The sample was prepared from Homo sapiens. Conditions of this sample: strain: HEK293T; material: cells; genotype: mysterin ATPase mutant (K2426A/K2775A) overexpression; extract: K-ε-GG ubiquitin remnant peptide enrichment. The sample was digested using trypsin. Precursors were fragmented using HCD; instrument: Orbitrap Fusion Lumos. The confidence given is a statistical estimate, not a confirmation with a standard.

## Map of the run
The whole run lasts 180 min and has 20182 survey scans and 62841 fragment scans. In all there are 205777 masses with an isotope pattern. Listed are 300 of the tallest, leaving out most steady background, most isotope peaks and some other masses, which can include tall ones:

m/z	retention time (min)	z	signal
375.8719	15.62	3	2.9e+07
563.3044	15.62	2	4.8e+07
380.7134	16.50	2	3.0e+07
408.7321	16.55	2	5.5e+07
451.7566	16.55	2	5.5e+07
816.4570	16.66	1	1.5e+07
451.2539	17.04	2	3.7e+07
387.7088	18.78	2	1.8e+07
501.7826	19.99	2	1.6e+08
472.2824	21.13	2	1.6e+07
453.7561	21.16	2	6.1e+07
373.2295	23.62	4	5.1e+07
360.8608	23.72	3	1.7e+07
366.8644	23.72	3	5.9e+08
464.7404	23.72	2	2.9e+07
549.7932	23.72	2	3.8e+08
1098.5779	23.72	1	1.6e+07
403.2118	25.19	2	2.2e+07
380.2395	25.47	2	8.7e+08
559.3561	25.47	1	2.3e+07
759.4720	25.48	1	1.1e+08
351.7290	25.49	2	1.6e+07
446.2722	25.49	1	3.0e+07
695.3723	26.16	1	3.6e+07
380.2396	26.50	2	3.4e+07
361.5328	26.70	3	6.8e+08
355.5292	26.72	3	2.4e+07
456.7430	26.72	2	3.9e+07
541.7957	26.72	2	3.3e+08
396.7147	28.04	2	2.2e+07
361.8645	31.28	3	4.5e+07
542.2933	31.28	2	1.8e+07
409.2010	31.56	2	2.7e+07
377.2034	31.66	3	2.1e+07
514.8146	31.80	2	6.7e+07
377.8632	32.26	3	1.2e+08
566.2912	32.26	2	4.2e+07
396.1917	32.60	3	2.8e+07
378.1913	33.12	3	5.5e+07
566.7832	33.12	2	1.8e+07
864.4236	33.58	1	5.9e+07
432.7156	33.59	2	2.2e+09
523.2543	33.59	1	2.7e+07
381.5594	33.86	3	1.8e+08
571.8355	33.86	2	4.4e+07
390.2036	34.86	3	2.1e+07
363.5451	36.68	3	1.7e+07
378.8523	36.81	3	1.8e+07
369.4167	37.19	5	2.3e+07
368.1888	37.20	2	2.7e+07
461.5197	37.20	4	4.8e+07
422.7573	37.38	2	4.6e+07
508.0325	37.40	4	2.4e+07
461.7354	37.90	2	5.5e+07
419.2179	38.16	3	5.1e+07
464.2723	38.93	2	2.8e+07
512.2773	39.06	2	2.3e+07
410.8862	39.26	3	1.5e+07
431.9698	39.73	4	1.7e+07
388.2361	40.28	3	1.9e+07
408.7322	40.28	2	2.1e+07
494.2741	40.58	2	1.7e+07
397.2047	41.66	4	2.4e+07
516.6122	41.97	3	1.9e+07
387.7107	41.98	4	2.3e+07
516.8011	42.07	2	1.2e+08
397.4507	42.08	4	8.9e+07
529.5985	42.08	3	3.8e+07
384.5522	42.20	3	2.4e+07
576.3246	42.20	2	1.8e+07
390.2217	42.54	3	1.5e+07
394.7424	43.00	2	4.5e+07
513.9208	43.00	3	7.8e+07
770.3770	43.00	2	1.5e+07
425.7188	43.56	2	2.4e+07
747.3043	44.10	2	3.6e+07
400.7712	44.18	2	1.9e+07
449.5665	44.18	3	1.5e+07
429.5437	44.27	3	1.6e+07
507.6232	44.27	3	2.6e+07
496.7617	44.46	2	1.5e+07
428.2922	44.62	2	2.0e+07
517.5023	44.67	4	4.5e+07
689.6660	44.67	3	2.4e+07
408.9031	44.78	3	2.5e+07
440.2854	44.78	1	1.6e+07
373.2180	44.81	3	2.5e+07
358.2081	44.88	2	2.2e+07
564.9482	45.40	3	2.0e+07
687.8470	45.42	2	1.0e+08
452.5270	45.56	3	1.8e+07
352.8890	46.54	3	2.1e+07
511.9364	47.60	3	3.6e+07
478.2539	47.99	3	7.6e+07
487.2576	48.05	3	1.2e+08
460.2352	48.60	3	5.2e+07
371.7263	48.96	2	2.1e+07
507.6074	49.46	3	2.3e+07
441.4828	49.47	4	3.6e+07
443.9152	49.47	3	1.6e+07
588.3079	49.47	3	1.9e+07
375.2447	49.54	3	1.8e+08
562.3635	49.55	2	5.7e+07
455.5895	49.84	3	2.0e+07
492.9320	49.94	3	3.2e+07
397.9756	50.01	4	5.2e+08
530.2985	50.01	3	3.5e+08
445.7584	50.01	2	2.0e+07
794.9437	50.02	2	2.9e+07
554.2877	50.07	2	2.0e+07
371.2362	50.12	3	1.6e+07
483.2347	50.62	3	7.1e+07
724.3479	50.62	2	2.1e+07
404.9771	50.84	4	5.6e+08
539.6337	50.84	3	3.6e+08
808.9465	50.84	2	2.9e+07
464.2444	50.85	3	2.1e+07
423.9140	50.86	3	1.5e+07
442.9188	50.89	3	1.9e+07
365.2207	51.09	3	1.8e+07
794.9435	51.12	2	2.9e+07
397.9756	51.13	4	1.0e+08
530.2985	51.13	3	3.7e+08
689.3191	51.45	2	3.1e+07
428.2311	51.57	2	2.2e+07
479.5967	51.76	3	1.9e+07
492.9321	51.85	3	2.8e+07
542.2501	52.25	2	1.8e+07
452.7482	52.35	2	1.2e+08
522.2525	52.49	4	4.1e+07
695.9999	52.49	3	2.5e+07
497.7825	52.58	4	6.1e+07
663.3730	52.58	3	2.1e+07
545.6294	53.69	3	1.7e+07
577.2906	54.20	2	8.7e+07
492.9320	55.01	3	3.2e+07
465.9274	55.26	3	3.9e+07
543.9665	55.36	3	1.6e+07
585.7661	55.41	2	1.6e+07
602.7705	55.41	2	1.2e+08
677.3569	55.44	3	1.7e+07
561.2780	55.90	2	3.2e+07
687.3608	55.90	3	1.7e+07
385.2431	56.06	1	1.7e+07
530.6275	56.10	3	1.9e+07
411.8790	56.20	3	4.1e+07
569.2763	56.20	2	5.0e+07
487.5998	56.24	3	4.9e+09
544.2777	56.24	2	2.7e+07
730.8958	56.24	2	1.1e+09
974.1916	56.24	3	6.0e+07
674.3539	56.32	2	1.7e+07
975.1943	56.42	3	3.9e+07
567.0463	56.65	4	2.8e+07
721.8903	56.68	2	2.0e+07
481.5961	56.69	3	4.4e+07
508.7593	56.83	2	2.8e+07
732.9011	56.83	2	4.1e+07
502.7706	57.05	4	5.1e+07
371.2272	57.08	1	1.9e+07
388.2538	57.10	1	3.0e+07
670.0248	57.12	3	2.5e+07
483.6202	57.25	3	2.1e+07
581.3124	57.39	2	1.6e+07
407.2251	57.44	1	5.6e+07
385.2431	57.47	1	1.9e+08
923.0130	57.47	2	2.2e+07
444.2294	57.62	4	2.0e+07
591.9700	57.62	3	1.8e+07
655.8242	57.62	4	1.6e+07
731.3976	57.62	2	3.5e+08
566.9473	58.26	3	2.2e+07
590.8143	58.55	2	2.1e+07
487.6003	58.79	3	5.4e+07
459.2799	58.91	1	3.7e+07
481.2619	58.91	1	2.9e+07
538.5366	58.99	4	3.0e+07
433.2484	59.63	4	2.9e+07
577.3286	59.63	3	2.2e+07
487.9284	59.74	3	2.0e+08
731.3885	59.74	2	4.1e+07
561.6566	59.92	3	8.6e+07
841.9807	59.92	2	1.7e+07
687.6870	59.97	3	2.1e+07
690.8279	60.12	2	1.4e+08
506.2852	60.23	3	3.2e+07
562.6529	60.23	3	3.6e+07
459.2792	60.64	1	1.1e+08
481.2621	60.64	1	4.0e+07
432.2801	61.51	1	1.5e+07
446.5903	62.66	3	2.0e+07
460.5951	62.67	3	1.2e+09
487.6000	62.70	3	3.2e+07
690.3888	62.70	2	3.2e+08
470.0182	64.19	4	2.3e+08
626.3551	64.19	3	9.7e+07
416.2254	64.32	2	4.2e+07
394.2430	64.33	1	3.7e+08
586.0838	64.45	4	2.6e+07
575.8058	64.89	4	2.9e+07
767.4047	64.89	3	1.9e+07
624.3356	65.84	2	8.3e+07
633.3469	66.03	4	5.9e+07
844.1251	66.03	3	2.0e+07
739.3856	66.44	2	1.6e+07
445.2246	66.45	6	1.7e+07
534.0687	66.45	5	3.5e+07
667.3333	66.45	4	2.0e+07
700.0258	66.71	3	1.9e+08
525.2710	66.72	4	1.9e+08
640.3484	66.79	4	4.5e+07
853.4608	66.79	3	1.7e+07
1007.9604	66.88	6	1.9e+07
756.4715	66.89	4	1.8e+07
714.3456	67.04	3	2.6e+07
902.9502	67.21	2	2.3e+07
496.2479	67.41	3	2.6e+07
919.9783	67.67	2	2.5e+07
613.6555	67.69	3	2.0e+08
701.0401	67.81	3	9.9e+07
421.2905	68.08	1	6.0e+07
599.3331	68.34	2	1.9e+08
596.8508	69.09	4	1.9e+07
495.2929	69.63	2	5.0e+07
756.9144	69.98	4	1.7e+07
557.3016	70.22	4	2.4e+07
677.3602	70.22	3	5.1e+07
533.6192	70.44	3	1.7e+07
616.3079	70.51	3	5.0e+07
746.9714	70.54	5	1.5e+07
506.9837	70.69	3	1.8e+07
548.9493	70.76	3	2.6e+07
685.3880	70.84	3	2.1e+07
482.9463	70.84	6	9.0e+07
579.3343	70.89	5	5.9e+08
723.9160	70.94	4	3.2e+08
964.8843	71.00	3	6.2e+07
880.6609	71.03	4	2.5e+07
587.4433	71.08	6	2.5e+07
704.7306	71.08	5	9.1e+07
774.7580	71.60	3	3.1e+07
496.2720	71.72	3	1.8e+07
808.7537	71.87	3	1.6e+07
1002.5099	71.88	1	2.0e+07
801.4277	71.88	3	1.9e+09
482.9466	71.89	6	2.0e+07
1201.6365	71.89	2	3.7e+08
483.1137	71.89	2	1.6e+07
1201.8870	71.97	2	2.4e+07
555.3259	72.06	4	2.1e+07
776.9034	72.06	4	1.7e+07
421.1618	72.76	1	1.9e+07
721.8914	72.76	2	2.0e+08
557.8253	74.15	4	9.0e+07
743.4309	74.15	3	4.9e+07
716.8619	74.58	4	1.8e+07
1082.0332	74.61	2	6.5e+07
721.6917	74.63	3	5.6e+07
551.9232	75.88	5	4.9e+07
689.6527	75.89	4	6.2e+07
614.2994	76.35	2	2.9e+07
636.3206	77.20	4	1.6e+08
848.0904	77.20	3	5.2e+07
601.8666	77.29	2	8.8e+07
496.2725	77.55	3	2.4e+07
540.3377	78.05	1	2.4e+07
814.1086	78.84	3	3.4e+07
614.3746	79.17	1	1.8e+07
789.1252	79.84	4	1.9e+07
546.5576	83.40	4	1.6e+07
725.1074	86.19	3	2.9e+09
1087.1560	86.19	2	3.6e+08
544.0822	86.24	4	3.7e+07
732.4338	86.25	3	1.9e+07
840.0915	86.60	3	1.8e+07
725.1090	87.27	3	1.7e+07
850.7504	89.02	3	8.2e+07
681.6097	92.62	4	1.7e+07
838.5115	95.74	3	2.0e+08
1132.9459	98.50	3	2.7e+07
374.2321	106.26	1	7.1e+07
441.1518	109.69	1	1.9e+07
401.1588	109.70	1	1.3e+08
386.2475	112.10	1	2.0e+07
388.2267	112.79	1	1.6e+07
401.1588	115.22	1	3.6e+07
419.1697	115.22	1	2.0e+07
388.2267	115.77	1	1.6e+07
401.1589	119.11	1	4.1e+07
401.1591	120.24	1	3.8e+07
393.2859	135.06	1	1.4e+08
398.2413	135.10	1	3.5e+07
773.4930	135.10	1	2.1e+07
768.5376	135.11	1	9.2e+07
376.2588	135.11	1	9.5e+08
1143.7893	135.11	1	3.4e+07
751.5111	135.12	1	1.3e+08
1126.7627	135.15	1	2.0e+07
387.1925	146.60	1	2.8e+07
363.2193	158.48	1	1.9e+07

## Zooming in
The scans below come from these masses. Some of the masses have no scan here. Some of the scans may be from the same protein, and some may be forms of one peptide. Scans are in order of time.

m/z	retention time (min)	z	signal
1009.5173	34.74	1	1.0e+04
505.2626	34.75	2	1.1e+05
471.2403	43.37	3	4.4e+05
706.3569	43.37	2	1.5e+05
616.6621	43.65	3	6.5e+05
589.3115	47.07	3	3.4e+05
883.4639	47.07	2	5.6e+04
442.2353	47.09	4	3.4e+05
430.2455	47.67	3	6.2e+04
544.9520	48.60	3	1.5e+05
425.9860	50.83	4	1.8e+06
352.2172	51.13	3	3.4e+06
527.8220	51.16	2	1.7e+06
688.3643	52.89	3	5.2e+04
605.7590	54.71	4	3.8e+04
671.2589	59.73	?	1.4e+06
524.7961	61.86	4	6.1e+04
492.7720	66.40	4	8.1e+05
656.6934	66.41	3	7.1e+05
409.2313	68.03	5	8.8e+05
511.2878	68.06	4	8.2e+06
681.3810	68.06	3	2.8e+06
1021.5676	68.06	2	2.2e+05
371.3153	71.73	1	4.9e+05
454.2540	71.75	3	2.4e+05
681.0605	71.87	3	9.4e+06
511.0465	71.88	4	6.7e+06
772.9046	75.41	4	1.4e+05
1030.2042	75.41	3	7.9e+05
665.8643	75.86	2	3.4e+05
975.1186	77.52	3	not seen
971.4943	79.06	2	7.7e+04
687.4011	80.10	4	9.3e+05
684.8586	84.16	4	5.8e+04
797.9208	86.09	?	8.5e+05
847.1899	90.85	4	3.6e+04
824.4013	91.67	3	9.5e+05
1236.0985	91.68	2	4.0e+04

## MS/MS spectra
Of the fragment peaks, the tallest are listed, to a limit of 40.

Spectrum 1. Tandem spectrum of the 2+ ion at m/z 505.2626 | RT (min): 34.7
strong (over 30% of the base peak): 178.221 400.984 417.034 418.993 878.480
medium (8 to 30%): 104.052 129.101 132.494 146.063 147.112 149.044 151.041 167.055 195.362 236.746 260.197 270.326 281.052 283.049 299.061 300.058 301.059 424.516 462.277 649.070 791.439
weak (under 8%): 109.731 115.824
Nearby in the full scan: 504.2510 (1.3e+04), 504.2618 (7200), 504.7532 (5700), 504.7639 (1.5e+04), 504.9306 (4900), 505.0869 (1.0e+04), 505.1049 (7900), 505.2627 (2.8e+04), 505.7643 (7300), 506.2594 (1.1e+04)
Peptide call: MSSK[+114.0429]AMLK - 95%
Source protein: Nucleoporin p58/p45 (NUP58, Q9BVL2)
Peak assignments: [(878.48, "y7"), (104.05, "M immonium"), (791.44, "y6"), (129.10, "y1-H2O"), (147.11, "y1"), (462.28, "y4"), (260.20, "y2")]

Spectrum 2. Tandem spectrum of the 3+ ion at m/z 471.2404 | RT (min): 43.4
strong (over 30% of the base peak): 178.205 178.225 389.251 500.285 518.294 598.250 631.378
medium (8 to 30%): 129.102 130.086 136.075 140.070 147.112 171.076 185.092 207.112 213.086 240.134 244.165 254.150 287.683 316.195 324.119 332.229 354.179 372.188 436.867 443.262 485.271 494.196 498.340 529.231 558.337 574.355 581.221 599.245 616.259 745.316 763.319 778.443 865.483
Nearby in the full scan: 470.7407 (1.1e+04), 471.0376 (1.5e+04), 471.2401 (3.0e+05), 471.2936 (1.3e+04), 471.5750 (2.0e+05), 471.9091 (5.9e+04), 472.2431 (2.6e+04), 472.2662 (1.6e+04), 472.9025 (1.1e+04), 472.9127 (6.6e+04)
Peptide call: QTESTSFLEK[+114.0429]K - 99%
Source protein: Proteasome subunit alpha type-6 (PSMA6, P60900)
Peak assignments: [(631.38, "y4"), (518.29, "y3"), (389.25, "y2"), (500.29, "y3-H2O"), (616.26, "b6-H2O"), (129.10, "y1-H2O"), (778.44, "y5"), (865.48, "y6"), (147.11, "y1"), (372.19, "int. EK[+114.0429]"), (354.18, "int. EK[+114.0429]-H2O"), (213.09, "b2-NH3"), (485.27, "int. LEK[+114.0429]"), (316.20, "y4²⁺"), (763.32, "b7-H2O"), (529.23, "b5-H2O"), (130.09, "y1-NH3")]

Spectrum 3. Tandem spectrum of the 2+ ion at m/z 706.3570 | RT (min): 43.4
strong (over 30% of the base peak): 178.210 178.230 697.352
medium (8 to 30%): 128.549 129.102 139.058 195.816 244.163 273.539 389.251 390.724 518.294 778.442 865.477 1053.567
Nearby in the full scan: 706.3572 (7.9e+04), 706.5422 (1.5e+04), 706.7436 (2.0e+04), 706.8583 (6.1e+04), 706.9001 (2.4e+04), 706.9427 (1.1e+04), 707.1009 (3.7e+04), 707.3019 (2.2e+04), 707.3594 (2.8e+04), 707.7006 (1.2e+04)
The same neutral mass as scan 2, in a different charge state and at about the same time. Shared peaks include scan 2's y2, y3, y5 and y6.
Peptide call: QTESTSFLEK[+114.0429]K - 95% / QTESTSFLEKK[+114.0429] - 5%
Positional isomers that this scan does not fully resolve.
Source protein: Proteasome subunit alpha type-6 (PSMA6, P60900)
Peak assignments, assuming the first: [(697.35, "precursor-H2O²⁺"), (389.25, "y2"), (1053.57, "y8"), (865.48, "y6"), (778.44, "y5"), (518.29, "y3"), (129.10, "y1-H2O")]

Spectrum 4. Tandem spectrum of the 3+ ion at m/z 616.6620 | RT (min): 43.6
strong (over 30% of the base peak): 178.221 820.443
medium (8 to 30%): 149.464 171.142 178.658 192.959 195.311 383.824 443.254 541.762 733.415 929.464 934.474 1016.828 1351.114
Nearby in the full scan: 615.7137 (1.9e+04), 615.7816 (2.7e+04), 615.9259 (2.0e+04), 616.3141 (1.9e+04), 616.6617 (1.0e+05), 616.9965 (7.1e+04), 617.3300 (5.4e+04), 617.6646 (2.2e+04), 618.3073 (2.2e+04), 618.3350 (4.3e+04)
Peptide call: SK[+114.0429]DKLDQVSSEIKEK - 35% / SKDK[+114.0429]LDQVSSEIKEK - 25%
Positional isomers that this scan does not fully resolve.
Source protein: Very-long-chain 3-oxoacyl-CoA reductase (HSD17B12, Q53GQ0), if the peptide is right
Peak assignments, assuming the first: [(820.44, "y7"), (733.42, "y6"), (929.46, "b7")]

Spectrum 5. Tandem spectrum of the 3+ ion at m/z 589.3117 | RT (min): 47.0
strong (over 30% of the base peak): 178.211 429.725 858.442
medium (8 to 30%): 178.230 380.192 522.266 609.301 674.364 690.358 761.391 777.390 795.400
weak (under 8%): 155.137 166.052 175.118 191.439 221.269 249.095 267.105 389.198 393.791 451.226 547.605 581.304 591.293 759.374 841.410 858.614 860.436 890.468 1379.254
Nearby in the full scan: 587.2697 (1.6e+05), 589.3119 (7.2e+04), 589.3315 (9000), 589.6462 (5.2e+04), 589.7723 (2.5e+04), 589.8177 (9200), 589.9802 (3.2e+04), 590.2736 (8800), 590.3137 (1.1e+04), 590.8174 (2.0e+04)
Peptide call: EHIAASVSIPSEK[+114.0429]QR - 99%
Source protein: Large proline-rich protein BAG6 (BAG6, P46379)
Peak assignments: [(858.44, "y6"), (429.73, "y6²⁺"), (777.39, "b8-H2O"), (761.39, "y5"), (380.19, "b3"), (795.40, "b8"), (522.27, "b5"), (609.30, "b6"), (674.36, "y4"), (690.36, "b7-H2O"), (591.29, "b6-H2O"), (267.11, "b2"), (581.30, "a6"), (451.23, "b4"), (389.20, "b8-H2O²⁺"), (890.47, "b9-H2O"), (841.41, "y6-NH3"), (249.10, "b2-H2O"), (175.12, "y1")]

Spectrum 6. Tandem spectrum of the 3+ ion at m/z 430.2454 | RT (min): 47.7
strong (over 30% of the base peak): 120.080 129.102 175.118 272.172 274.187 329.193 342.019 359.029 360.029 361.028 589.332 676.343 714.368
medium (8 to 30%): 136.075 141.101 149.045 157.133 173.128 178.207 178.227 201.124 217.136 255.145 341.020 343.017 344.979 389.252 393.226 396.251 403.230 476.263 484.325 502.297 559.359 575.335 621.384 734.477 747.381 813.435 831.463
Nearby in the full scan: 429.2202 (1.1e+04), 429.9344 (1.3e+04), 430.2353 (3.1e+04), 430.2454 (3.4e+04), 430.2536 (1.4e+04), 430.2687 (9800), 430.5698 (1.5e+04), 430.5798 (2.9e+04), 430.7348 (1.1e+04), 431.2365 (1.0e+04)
Peptide call: LSGSLK[+114.0429]SVEVR - 98%
Source protein: SPRY domain-containing SOCS box protein 4 (SPSB4, Q96A44)
Peak assignments: [(589.33, "y5"), (175.12, "y1"), (274.19, "y2"), (831.46, "y6"), (173.13, "a2"), (403.23, "y3"), (502.30, "y4"), (201.12, "b2")]

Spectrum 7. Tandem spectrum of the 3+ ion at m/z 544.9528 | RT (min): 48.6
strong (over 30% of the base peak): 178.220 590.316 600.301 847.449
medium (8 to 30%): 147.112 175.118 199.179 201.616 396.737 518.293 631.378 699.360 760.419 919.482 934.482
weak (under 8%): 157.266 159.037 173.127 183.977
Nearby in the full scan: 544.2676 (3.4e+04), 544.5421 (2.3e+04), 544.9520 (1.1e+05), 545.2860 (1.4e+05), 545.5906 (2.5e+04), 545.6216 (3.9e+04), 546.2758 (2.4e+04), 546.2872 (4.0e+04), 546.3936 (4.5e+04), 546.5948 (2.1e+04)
Peptide call: DKLDQVSSEIK[+114.0429]EK - 98%
Source protein: Very-long-chain 3-oxoacyl-CoA reductase (HSD17B12, Q53GQ0)
Peak assignments: [(847.45, "y6"), (600.30, "b5"), (934.48, "y7"), (631.38, "y4"), (518.29, "y3"), (760.42, "y5"), (699.36, "b6"), (147.11, "y1")]

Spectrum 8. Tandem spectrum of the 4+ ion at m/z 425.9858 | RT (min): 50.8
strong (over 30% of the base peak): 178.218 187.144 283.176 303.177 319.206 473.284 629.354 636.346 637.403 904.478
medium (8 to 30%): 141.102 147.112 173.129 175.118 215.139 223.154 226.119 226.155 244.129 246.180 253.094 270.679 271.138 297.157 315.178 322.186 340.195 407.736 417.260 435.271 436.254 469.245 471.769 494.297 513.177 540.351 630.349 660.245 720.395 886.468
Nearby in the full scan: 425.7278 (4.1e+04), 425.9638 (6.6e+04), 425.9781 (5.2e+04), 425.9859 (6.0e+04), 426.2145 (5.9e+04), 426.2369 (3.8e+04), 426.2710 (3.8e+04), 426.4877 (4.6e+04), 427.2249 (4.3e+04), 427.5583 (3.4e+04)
Peptide call: K[+114.0429]PTLDKPSPETFVK - 75% / KPTLDK[+114.0429]PSPETFVK - 15%
Positional isomers that this scan does not fully resolve.
Source protein: Very-long-chain 3-oxoacyl-CoA reductase (HSD17B12, Q53GQ0)
Peak assignments, assuming the first: [(904.48, "y8"), (720.40, "y6"), (494.30, "y4"), (147.11, "y1"), (322.19, "b2-H2O"), (340.20, "b2"), (246.18, "y2"), (886.47, "y8-H2O")]

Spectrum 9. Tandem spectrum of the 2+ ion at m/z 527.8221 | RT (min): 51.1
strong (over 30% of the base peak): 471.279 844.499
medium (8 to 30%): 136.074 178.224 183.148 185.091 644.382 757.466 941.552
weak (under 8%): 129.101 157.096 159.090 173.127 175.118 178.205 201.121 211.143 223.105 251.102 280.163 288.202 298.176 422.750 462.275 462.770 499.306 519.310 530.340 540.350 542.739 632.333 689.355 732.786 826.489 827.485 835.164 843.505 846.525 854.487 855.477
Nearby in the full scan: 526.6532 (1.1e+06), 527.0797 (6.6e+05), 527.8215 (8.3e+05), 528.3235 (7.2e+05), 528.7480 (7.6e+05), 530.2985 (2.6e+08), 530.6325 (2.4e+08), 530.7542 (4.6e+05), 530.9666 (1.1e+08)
Peptide call: LPSLNK[+114.0429]LR - 99%
Source protein: Acidic leucine-rich nuclear phosphoprotein 32 family member E (ANP32E, Q9BTT0)
Peak assignments: [(471.28, "y7²⁺"), (844.50, "y6"), (644.38, "y4"), (941.55, "y7"), (757.47, "y5"), (183.15, "a2"), (185.09, "int. PS"), (211.14, "b2"), (288.20, "y2"), (298.18, "b3"), (462.77, "y7-NH3²⁺"), (175.12, "y1"), (530.34, "y3"), (173.13, "int. SL-CO"), (201.12, "int. SL"), (519.31, "precursor-NH3²⁺"), (462.28, "y7-H2O²⁺"), (157.10, "int. PS-CO"), (280.16, "b3-H2O"), (826.49, "y6-H2O"), (422.75, "y6²⁺")]

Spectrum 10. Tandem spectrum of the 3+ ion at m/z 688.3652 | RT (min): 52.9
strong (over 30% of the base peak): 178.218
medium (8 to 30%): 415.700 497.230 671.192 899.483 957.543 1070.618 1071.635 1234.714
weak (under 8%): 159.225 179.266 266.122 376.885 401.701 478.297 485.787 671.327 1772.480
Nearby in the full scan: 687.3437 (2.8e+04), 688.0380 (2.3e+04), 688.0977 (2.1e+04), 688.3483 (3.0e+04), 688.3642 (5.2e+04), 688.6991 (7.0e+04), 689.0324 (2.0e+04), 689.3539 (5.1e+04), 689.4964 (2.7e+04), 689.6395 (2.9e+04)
Peptide call: HQAQIDHYLGLANK[+114.0429]NVK - 70% / HQAQIDHYLGLANKNVK[+114.0429] - 20%
Positional isomers that this scan does not fully resolve.
Source protein: Reticulon-4 (RTN4, Q9NQC3)
Peak assignments, assuming the first: [(957.54, "y8"), (415.70, "b7²⁺"), (497.23, "b8²⁺"), (899.48, "y15²⁺"), (1070.62, "y9"), (266.12, "b2")]

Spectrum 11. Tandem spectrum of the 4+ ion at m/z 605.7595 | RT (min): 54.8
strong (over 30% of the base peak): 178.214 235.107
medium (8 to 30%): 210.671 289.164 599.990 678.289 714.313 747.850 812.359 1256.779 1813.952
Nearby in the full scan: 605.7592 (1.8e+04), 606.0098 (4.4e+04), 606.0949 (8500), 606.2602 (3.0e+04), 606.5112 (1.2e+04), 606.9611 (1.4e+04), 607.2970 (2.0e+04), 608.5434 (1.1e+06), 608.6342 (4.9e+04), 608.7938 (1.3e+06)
Peptide call: DFQYNEEEMKADK[+114.0429]EEMNR - 35% / DFQYNEEEMK[+114.0429]ADKEEMNR - 25%
Positional isomers that this scan does not fully resolve.
Source protein: V-type proton ATPase subunit C 1 (ATP6V1C1, P21283), if the peptide is right
Peak assignments, assuming the first: [(235.11, "a2"), (678.29, "y5"), (812.36, "y12²⁺"), (747.85, "y11²⁺"), (289.16, "y2")]

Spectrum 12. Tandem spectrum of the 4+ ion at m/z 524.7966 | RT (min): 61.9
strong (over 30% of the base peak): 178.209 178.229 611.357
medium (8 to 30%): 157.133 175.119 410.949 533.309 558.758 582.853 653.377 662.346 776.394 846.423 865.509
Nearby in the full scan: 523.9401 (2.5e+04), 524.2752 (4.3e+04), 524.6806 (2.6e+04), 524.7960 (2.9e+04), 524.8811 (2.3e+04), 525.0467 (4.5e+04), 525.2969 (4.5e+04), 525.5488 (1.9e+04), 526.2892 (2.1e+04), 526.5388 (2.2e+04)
Peptide call: KLQEYNVGGK[+114.0429]VIHLVER - 99%
Source protein: Large proline-rich protein BAG6 (BAG6, P46379)
Peak assignments: [(611.36, "y10²⁺"), (653.38, "y5"), (662.35, "b5"), (533.31, "y13³⁺"), (776.39, "b6"), (175.12, "y1"), (865.51, "y7"), (582.85, "y9²⁺")]

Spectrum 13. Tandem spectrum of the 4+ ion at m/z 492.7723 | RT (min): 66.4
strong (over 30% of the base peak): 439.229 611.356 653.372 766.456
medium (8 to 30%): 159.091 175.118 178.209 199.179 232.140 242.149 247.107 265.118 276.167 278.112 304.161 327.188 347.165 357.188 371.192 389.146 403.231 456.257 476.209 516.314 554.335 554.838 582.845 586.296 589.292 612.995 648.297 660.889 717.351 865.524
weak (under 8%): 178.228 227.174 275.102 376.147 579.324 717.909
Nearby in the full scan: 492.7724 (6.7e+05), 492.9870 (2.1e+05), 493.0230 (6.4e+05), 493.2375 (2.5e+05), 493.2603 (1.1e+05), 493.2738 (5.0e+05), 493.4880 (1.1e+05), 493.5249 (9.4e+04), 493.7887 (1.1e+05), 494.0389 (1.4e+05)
Against scan 12, the neutral mass is about 128.10 Da lighter. Recurring here: that scan's y1, y5, y7, y9²⁺ and y10²⁺. Moved by the same mass: scan 12's b6 to 648.30 (b5 here).
Peptide call: LQEYNVGGK[+114.0429]VIHLVER - 99%
Source protein: Large proline-rich protein BAG6 (BAG6, P46379)
Peak assignments: [(611.36, "y10²⁺"), (653.37, "y5"), (766.46, "y6"), (865.52, "y7"), (582.85, "y9²⁺"), (175.12, "y1"), (554.84, "y8²⁺ iso1"), (660.89, "y11²⁺"), (554.34, "y8²⁺"), (242.15, "b2"), (516.31, "y4"), (403.23, "y3"), (357.19, "int. GGK[+114.0429]"), (371.19, "b3"), (278.11, "int. YN"), (456.26, "int. VGGK[+114.0429]"), (648.30, "b5"), (327.19, "y5²⁺"), (304.16, "y2"), (717.91, "y12²⁺")]

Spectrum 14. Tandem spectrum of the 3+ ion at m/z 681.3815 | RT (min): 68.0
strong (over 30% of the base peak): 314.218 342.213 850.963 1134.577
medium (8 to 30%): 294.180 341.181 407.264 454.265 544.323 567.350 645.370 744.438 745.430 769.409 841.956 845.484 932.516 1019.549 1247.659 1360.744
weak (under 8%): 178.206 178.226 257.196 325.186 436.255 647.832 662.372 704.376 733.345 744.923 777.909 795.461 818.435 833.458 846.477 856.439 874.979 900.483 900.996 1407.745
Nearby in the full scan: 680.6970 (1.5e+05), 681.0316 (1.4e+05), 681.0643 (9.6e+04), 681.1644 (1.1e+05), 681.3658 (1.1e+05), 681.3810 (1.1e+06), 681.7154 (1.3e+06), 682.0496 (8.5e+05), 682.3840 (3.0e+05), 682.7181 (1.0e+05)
Peptide call: K[+114.0429]VPDKLLDSSTVTHLFK - 99%
Source protein: Proteasome subunit alpha type-6 (PSMA6, P60900)
Peak assignments: [(850.96, "y15²⁺"), (1134.58, "y10"), (314.22, "a2"), (342.21, "b2"), (1019.55, "y9"), (1247.66, "y11"), (341.18, "int. PDK"), (645.37, "y5"), (932.52, "y8"), (454.27, "int. PDKL"), (845.48, "y7"), (744.44, "y6"), (294.18, "y2"), (567.35, "int. PDKLL"), (841.96, "y15-H2O²⁺"), (1360.74, "y12"), (745.43, "y13²⁺ iso1"), (544.32, "y4"), (407.26, "y3"), (744.92, "y13²⁺"), (325.19, "b2-NH3"), (874.98, "b15²⁺"), (818.44, "b14²⁺")]

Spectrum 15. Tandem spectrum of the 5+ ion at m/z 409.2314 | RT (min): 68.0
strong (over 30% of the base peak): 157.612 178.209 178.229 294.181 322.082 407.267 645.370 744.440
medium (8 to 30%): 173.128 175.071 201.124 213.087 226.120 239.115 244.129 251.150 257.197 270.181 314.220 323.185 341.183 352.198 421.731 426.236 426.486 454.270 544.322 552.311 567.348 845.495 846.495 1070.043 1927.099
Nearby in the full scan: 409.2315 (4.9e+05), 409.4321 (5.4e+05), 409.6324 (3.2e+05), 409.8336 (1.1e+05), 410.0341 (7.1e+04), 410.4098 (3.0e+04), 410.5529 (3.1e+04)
Same neutral mass as scan 14, at another charge and at about the same time. Recurring here: that scan's y2, y3, y4, y5, y6 and y7.
Peptide call: K[+114.0429]VPDKLLDSSTVTHLFK - 70% / KVPDK[+114.0429]LLDSSTVTHLFK - 20%
Positional isomers that this scan does not fully resolve.
Source protein: Proteasome subunit alpha type-6 (PSMA6, P60900)
Peak assignments, assuming the first: [(645.37, "y5"), (407.27, "y3"), (744.44, "y6"), (294.18, "y2"), (352.20, "int. THL"), (544.32, "y4"), (314.22, "a2"), (846.50, "y7 iso1"), (845.50, "y7"), (323.19, "y5²⁺"), (567.35, "int. PDKLL"), (341.18, "int. PDK")]

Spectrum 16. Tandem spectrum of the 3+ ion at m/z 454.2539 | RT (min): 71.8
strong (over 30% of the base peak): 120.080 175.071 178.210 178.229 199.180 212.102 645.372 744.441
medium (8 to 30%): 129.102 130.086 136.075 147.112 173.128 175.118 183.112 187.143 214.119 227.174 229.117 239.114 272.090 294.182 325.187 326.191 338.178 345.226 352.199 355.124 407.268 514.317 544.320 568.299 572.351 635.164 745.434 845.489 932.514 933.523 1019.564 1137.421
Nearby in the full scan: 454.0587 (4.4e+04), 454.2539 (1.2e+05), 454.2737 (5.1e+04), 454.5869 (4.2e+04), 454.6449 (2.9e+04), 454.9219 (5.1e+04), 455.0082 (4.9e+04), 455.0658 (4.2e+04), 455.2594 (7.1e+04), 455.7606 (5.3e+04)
Compared with scan 14, the neutral mass is about 681.38 Da lighter. Recurring here: scan 14's y2, y3, y4, y5, y6, y7, y8 and y9.
Peptide call: LLDSSTVTHLFK - 99%
Source protein: Proteasome subunit alpha type-6 (PSMA6, P60900)
Peak assignments: [(199.18, "a2"), (645.37, "y5"), (120.08, "F immonium"), (744.44, "y6"), (845.49, "y7"), (147.11, "y1"), (129.10, "y1-H2O"), (1019.56, "y9"), (544.32, "y4"), (932.51, "y8"), (130.09, "y1-NH3"), (352.20, "int. THL"), (294.18, "y2"), (227.17, "b2"), (407.27, "y3")]

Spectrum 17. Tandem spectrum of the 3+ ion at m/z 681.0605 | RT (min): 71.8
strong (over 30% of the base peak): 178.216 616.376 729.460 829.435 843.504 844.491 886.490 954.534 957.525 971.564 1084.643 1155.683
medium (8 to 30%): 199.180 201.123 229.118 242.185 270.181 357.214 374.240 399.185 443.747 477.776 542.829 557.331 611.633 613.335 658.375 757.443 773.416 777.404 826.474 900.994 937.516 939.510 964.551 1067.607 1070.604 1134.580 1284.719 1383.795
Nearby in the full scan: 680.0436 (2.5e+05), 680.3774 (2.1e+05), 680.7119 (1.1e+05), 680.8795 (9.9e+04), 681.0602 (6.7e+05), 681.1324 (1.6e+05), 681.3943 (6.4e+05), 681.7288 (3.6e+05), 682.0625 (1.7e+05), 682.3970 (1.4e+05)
Peptide call: IKDLSTVEALQNLK[+114.0429]NLK - 99%
Source protein: Acidic leucine-rich nuclear phosphoprotein 32 family member E (ANP32E, Q9BTT0)
Peak assignments: [(843.50, "y6"), (971.56, "y7"), (957.53, "b9"), (616.38, "y4"), (729.46, "y5"), (1084.64, "y8"), (954.53, "y7-NH3"), (1155.68, "y9"), (886.49, "b8"), (374.24, "y3"), (1284.72, "y10"), (1070.60, "b10"), (357.21, "b3"), (757.44, "b7"), (826.47, "y6-NH3"), (477.78, "y7-NH3²⁺"), (939.51, "b9-H2O"), (201.12, "int. LS"), (658.38, "b6"), (1067.61, "y8-NH3"), (242.19, "b2"), (1383.80, "y11"), (542.83, "y8²⁺"), (557.33, "b5"), (443.75, "b8²⁺"), (229.12, "int. DL"), (964.55, "y16²⁺")]

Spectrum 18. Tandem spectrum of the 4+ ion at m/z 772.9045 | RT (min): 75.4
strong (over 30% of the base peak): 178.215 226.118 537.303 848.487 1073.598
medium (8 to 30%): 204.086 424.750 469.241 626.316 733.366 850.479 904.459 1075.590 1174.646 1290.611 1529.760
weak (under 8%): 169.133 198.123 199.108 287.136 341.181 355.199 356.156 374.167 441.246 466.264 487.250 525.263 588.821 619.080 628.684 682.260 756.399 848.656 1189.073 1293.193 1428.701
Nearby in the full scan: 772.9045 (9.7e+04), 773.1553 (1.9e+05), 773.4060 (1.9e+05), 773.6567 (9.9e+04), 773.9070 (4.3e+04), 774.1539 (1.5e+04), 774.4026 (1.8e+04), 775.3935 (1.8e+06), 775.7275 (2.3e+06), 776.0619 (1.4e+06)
Peptide call: GTQSLPTASASK[+114.0429]FPSSGPVTPQPTALTFAK - 90%
Source protein: Lipid droplet-regulating VLDL assembly factor AUP1 (AUP1, Q9Y679)
Peak assignments: [(848.49, "y8"), (1073.60, "y10"), (226.12, "int. PQ"), (537.30, "y10²⁺"), (469.24, "b5-H2O"), (1174.65, "y11"), (424.75, "y8²⁺"), (287.14, "b3"), (487.25, "b5"), (525.26, "int. PSSGPV"), (355.20, "int. GPVT"), (466.26, "y4"), (341.18, "int. SGPV"), (356.16, "b4-H2O"), (199.11, "int. PT"), (198.12, "int. PQ-CO"), (374.17, "b4")]

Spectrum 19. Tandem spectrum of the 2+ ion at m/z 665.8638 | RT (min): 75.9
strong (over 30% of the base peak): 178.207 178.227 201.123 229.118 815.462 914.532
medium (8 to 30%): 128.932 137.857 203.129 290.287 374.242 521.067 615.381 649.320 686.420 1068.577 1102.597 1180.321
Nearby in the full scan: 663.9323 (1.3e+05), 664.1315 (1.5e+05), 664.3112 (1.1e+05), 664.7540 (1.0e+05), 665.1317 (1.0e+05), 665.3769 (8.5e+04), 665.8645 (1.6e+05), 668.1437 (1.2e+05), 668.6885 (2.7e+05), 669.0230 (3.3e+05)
Peptide call: DLSTVEALQNLK - 99%
Source protein: Acidic leucine-rich nuclear phosphoprotein 32 family member E (ANP32E, Q9BTT0)
Peak assignments: [(815.46, "y7"), (201.12, "a2"), (914.53, "y8"), (229.12, "b2"), (374.24, "y3"), (686.42, "y6"), (615.38, "y5")]

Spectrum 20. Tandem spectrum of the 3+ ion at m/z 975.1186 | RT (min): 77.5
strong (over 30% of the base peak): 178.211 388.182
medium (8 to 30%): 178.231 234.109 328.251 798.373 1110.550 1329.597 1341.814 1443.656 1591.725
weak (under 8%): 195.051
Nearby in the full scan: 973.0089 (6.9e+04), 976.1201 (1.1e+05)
Peptide call: RPSQAEEQALSMDFK[+114.0429]TLTEGDSPGSQ - 60%
Source protein: Transmembrane ascorbate-dependent reductase CYB561 (CYB561, P49447), if the peptide is right
Peak assignments: [(388.18, "y4"), (1110.55, "b10"), (798.37, "b7"), (234.11, "y2"), (1443.66, "b13")]

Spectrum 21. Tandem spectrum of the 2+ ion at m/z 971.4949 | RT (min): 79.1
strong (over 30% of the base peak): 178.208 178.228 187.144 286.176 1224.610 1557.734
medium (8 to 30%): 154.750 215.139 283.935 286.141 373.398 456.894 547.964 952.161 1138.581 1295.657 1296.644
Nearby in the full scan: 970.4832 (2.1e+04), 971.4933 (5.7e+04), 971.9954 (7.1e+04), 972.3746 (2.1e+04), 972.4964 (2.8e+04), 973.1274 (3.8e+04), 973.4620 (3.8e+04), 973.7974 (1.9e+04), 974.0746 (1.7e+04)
Peptide call: TIAVDFASEDIYDK[+114.0429]IK - 70% / TIAVDFASEDIYDKIK[+114.0429] - 20%
Positional isomers that this scan does not fully resolve.
Source protein: Very-long-chain 3-oxoacyl-CoA reductase (HSD17B12, Q53GQ0)
Peak assignments, assuming the first: [(1224.61, "y9"), (1557.73, "y12"), (286.18, "b3"), (187.14, "a2"), (215.14, "b2"), (1295.66, "y10"), (286.14, "int. AVD")]

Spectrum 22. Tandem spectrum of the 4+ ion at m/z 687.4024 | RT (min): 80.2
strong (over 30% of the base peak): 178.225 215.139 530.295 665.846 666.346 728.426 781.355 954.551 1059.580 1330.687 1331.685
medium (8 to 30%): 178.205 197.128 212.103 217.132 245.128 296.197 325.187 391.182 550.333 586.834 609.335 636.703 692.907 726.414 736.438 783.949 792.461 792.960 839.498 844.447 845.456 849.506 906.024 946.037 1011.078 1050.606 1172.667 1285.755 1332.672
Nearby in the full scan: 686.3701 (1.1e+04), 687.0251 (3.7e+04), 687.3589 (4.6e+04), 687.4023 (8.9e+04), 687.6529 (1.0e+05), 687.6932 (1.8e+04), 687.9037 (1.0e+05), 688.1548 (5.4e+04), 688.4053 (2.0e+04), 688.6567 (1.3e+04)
Peptide call: VTIAQGGVLPNIQAVLLPK[+114.0429]KTESQK - 45% / VTIAQGGVLPNIQAVLLPKK[+114.0429]TESQK - 40% / VTIAQGGVLPNIQAVLLPKKTESQK[+114.0429] - 5%
Positional isomers that this scan does not fully resolve.
Source protein: Histone H2A.J (H2AJ, Q9BTM1)
Peak assignments, assuming the first: [(1059.58, "y8"), (954.55, "y16²⁺"), (215.14, "int. TI"), (728.43, "y12²⁺"), (530.30, "y8²⁺"), (792.96, "y13²⁺ iso1"), (792.46, "y13²⁺"), (1172.67, "y9"), (636.70, "y16³⁺"), (197.13, "int. TI-H2O"), (726.41, "b8"), (212.10, "int. PN"), (783.95, "y13-NH3²⁺"), (849.51, "y23³⁺"), (839.50, "b9"), (692.91, "y11²⁺"), (296.20, "b3-H2O"), (586.83, "y9²⁺"), (1285.76, "y10"), (946.04, "y16-NH3²⁺"), (325.19, "int. LPN"), (906.02, "y15²⁺"), (609.34, "b7-H2O"), (1050.61, "b11"), (1011.08, "y17²⁺")]

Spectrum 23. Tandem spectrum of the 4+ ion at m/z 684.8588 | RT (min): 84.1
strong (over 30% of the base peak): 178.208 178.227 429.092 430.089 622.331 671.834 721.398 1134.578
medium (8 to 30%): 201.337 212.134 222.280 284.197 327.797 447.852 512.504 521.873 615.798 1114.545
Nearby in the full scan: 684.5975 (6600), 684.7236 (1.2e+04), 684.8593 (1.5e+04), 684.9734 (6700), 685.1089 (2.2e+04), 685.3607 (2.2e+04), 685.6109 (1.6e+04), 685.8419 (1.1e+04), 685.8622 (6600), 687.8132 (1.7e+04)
Peptide call: TKYDNLHLEDLFIGNK[+114.0429]VNVFSR - 60%
Source protein: Nucleoside diphosphate kinase homolog 7 (NME7, Q9Y5B8), if the peptide is right
Peak assignments: [(622.33, "y5"), (721.40, "y6"), (671.83, "b11²⁺"), (1114.55, "b9")]

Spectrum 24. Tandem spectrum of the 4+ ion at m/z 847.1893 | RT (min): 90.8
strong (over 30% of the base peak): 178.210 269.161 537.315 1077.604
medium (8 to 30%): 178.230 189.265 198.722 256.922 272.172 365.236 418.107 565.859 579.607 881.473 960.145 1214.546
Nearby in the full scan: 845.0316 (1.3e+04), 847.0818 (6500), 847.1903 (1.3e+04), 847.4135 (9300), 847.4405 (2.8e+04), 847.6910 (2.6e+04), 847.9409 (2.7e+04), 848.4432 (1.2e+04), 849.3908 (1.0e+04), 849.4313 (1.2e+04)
Peptide call: K[+114.0429]PAAGLSAAPVPTAPAAGAPLMDFGNDFVPPAPR - 60%
Source protein: Reticulon-4 (RTN4, Q9NQC3), if the peptide is right
Peak assignments: [(537.32, "y5"), (269.16, "y5²⁺"), (1077.60, "b11"), (272.17, "y2")]

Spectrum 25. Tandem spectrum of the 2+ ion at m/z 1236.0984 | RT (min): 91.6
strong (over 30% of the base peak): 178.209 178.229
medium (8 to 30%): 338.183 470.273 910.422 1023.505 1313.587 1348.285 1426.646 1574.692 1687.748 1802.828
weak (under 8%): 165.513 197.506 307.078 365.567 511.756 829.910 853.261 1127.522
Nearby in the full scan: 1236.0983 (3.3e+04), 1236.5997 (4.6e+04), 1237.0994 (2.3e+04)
Peptide call: NLK[+114.0429]SLDLFNC[+57.0215]EITNLEDYR - 90%
Source protein: Acidic leucine-rich nuclear phosphoprotein 32 family member E (ANP32E, Q9BTT0)
Peak assignments: [(338.18, "y2"), (470.27, "b3"), (910.42, "y7"), (1426.65, "y11"), (1023.51, "y8")]

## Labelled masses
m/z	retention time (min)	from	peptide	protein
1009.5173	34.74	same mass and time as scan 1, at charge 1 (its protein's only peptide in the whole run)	MSSK[+114.0429]AMLK	NUP58 (rests on one peptide)
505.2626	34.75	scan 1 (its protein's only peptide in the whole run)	MSSK[+114.0429]AMLK	NUP58 (rests on one peptide)
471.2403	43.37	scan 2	QTESTSFLEK[+114.0429]K	PSMA6
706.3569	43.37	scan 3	QTESTSFLEK[+114.0429]K (site uncertain)	PSMA6
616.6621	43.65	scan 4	SK[+114.0429]DKLDQVSSEIKEK (only a guess)	HSD17B12, if the peptide is right
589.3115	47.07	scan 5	EHIAASVSIPSEK[+114.0429]QR	BAG6
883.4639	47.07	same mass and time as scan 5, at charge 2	EHIAASVSIPSEK[+114.0429]QR	BAG6
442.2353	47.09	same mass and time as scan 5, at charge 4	EHIAASVSIPSEK[+114.0429]QR	BAG6
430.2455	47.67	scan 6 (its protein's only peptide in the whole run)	LSGSLK[+114.0429]SVEVR	SPSB4 (rests on one peptide)
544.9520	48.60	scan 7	DKLDQVSSEIK[+114.0429]EK	HSD17B12
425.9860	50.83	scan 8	K[+114.0429]PTLDKPSPETFVK (site uncertain)	HSD17B12
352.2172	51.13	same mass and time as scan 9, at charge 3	LPSLNK[+114.0429]LR	ANP32E
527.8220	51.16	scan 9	LPSLNK[+114.0429]LR	ANP32E
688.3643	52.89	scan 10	HQAQIDHYLGLANK[+114.0429]NVK (site uncertain)	RTN4
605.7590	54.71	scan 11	DFQYNEEEMKADK[+114.0429]EEMNR (only a guess)	ATP6V1C1, if the peptide is right
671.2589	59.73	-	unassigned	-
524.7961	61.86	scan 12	KLQEYNVGGK[+114.0429]VIHLVER	BAG6
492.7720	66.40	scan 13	LQEYNVGGK[+114.0429]VIHLVER	BAG6
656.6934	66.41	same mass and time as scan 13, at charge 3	LQEYNVGGK[+114.0429]VIHLVER	BAG6
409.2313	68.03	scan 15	K[+114.0429]VPDKLLDSSTVTHLFK (site uncertain)	PSMA6
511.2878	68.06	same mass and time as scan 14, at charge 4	K[+114.0429]VPDKLLDSSTVTHLFK	PSMA6
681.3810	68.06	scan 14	K[+114.0429]VPDKLLDSSTVTHLFK	PSMA6
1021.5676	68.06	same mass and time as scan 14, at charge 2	K[+114.0429]VPDKLLDSSTVTHLFK	PSMA6
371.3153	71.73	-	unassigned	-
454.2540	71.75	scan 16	LLDSSTVTHLFK	PSMA6
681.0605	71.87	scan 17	IKDLSTVEALQNLK[+114.0429]NLK	ANP32E
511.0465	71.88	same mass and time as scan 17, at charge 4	IKDLSTVEALQNLK[+114.0429]NLK	ANP32E
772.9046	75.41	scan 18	GTQSLPTASASK[+114.0429]FPSSGPVTPQPTALTFAK	AUP1
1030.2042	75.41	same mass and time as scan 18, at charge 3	GTQSLPTASASK[+114.0429]FPSSGPVTPQPTALTFAK	AUP1
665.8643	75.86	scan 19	DLSTVEALQNLK	ANP32E
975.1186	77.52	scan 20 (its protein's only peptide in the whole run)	RPSQAEEQALSMDFK[+114.0429]TLTEGDSPGSQ (uncertain)	CYB561, if the peptide is right (rests on one peptide)
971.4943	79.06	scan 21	TIAVDFASEDIYDK[+114.0429]IK (site uncertain)	HSD17B12
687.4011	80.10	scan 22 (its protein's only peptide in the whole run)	VTIAQGGVLPNIQAVLLPK[+114.0429]KTESQK (site uncertain)	H2AJ (rests on one peptide)
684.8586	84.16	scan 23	TKYDNLHLEDLFIGNK[+114.0429]VNVFSR (uncertain)	NME7, if the peptide is right
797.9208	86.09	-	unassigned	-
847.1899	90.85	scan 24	K[+114.0429]PAAGLSAAPVPTAPAAGAPLMDFGNDFVPPAPR (uncertain)	RTN4, if the peptide is right
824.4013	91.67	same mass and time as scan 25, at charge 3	NLK[+114.0429]SLDLFNC[+57.0215]EITNLEDYR	ANP32E
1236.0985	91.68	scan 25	NLK[+114.0429]SLDLFNC[+57.0215]EITNLEDYR	ANP32E

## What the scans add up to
- Scans 2, 3, 14, 15 and 16: 3 peptides of Proteasome subunit alpha type-6 (PSMA6, P60900). These scans cover residues 55-71 and 172-182 of its 246 residues.
- Scans 5, 12 and 13: 3 peptides of Large proline-rich protein BAG6 (BAG6, P46379). These scans cover residues 44-58 and 71-87 of its 1132 residues.
- Scans 7, 8 and 21: 3 peptides of Very-long-chain 3-oxoacyl-CoA reductase (HSD17B12, Q53GQ0). These scans cover residues 85-97, 104-119 and 244-257 of its 312 residues. Scan 4 may belong here too.
- Scans 9, 17, 19 and 25: 4 peptides of Acidic leucine-rich nuclear phosphoprotein 32 family member E (ANP32E, Q9BTT0). These scans cover residues 60-67 and 100-132 of its 268 residues.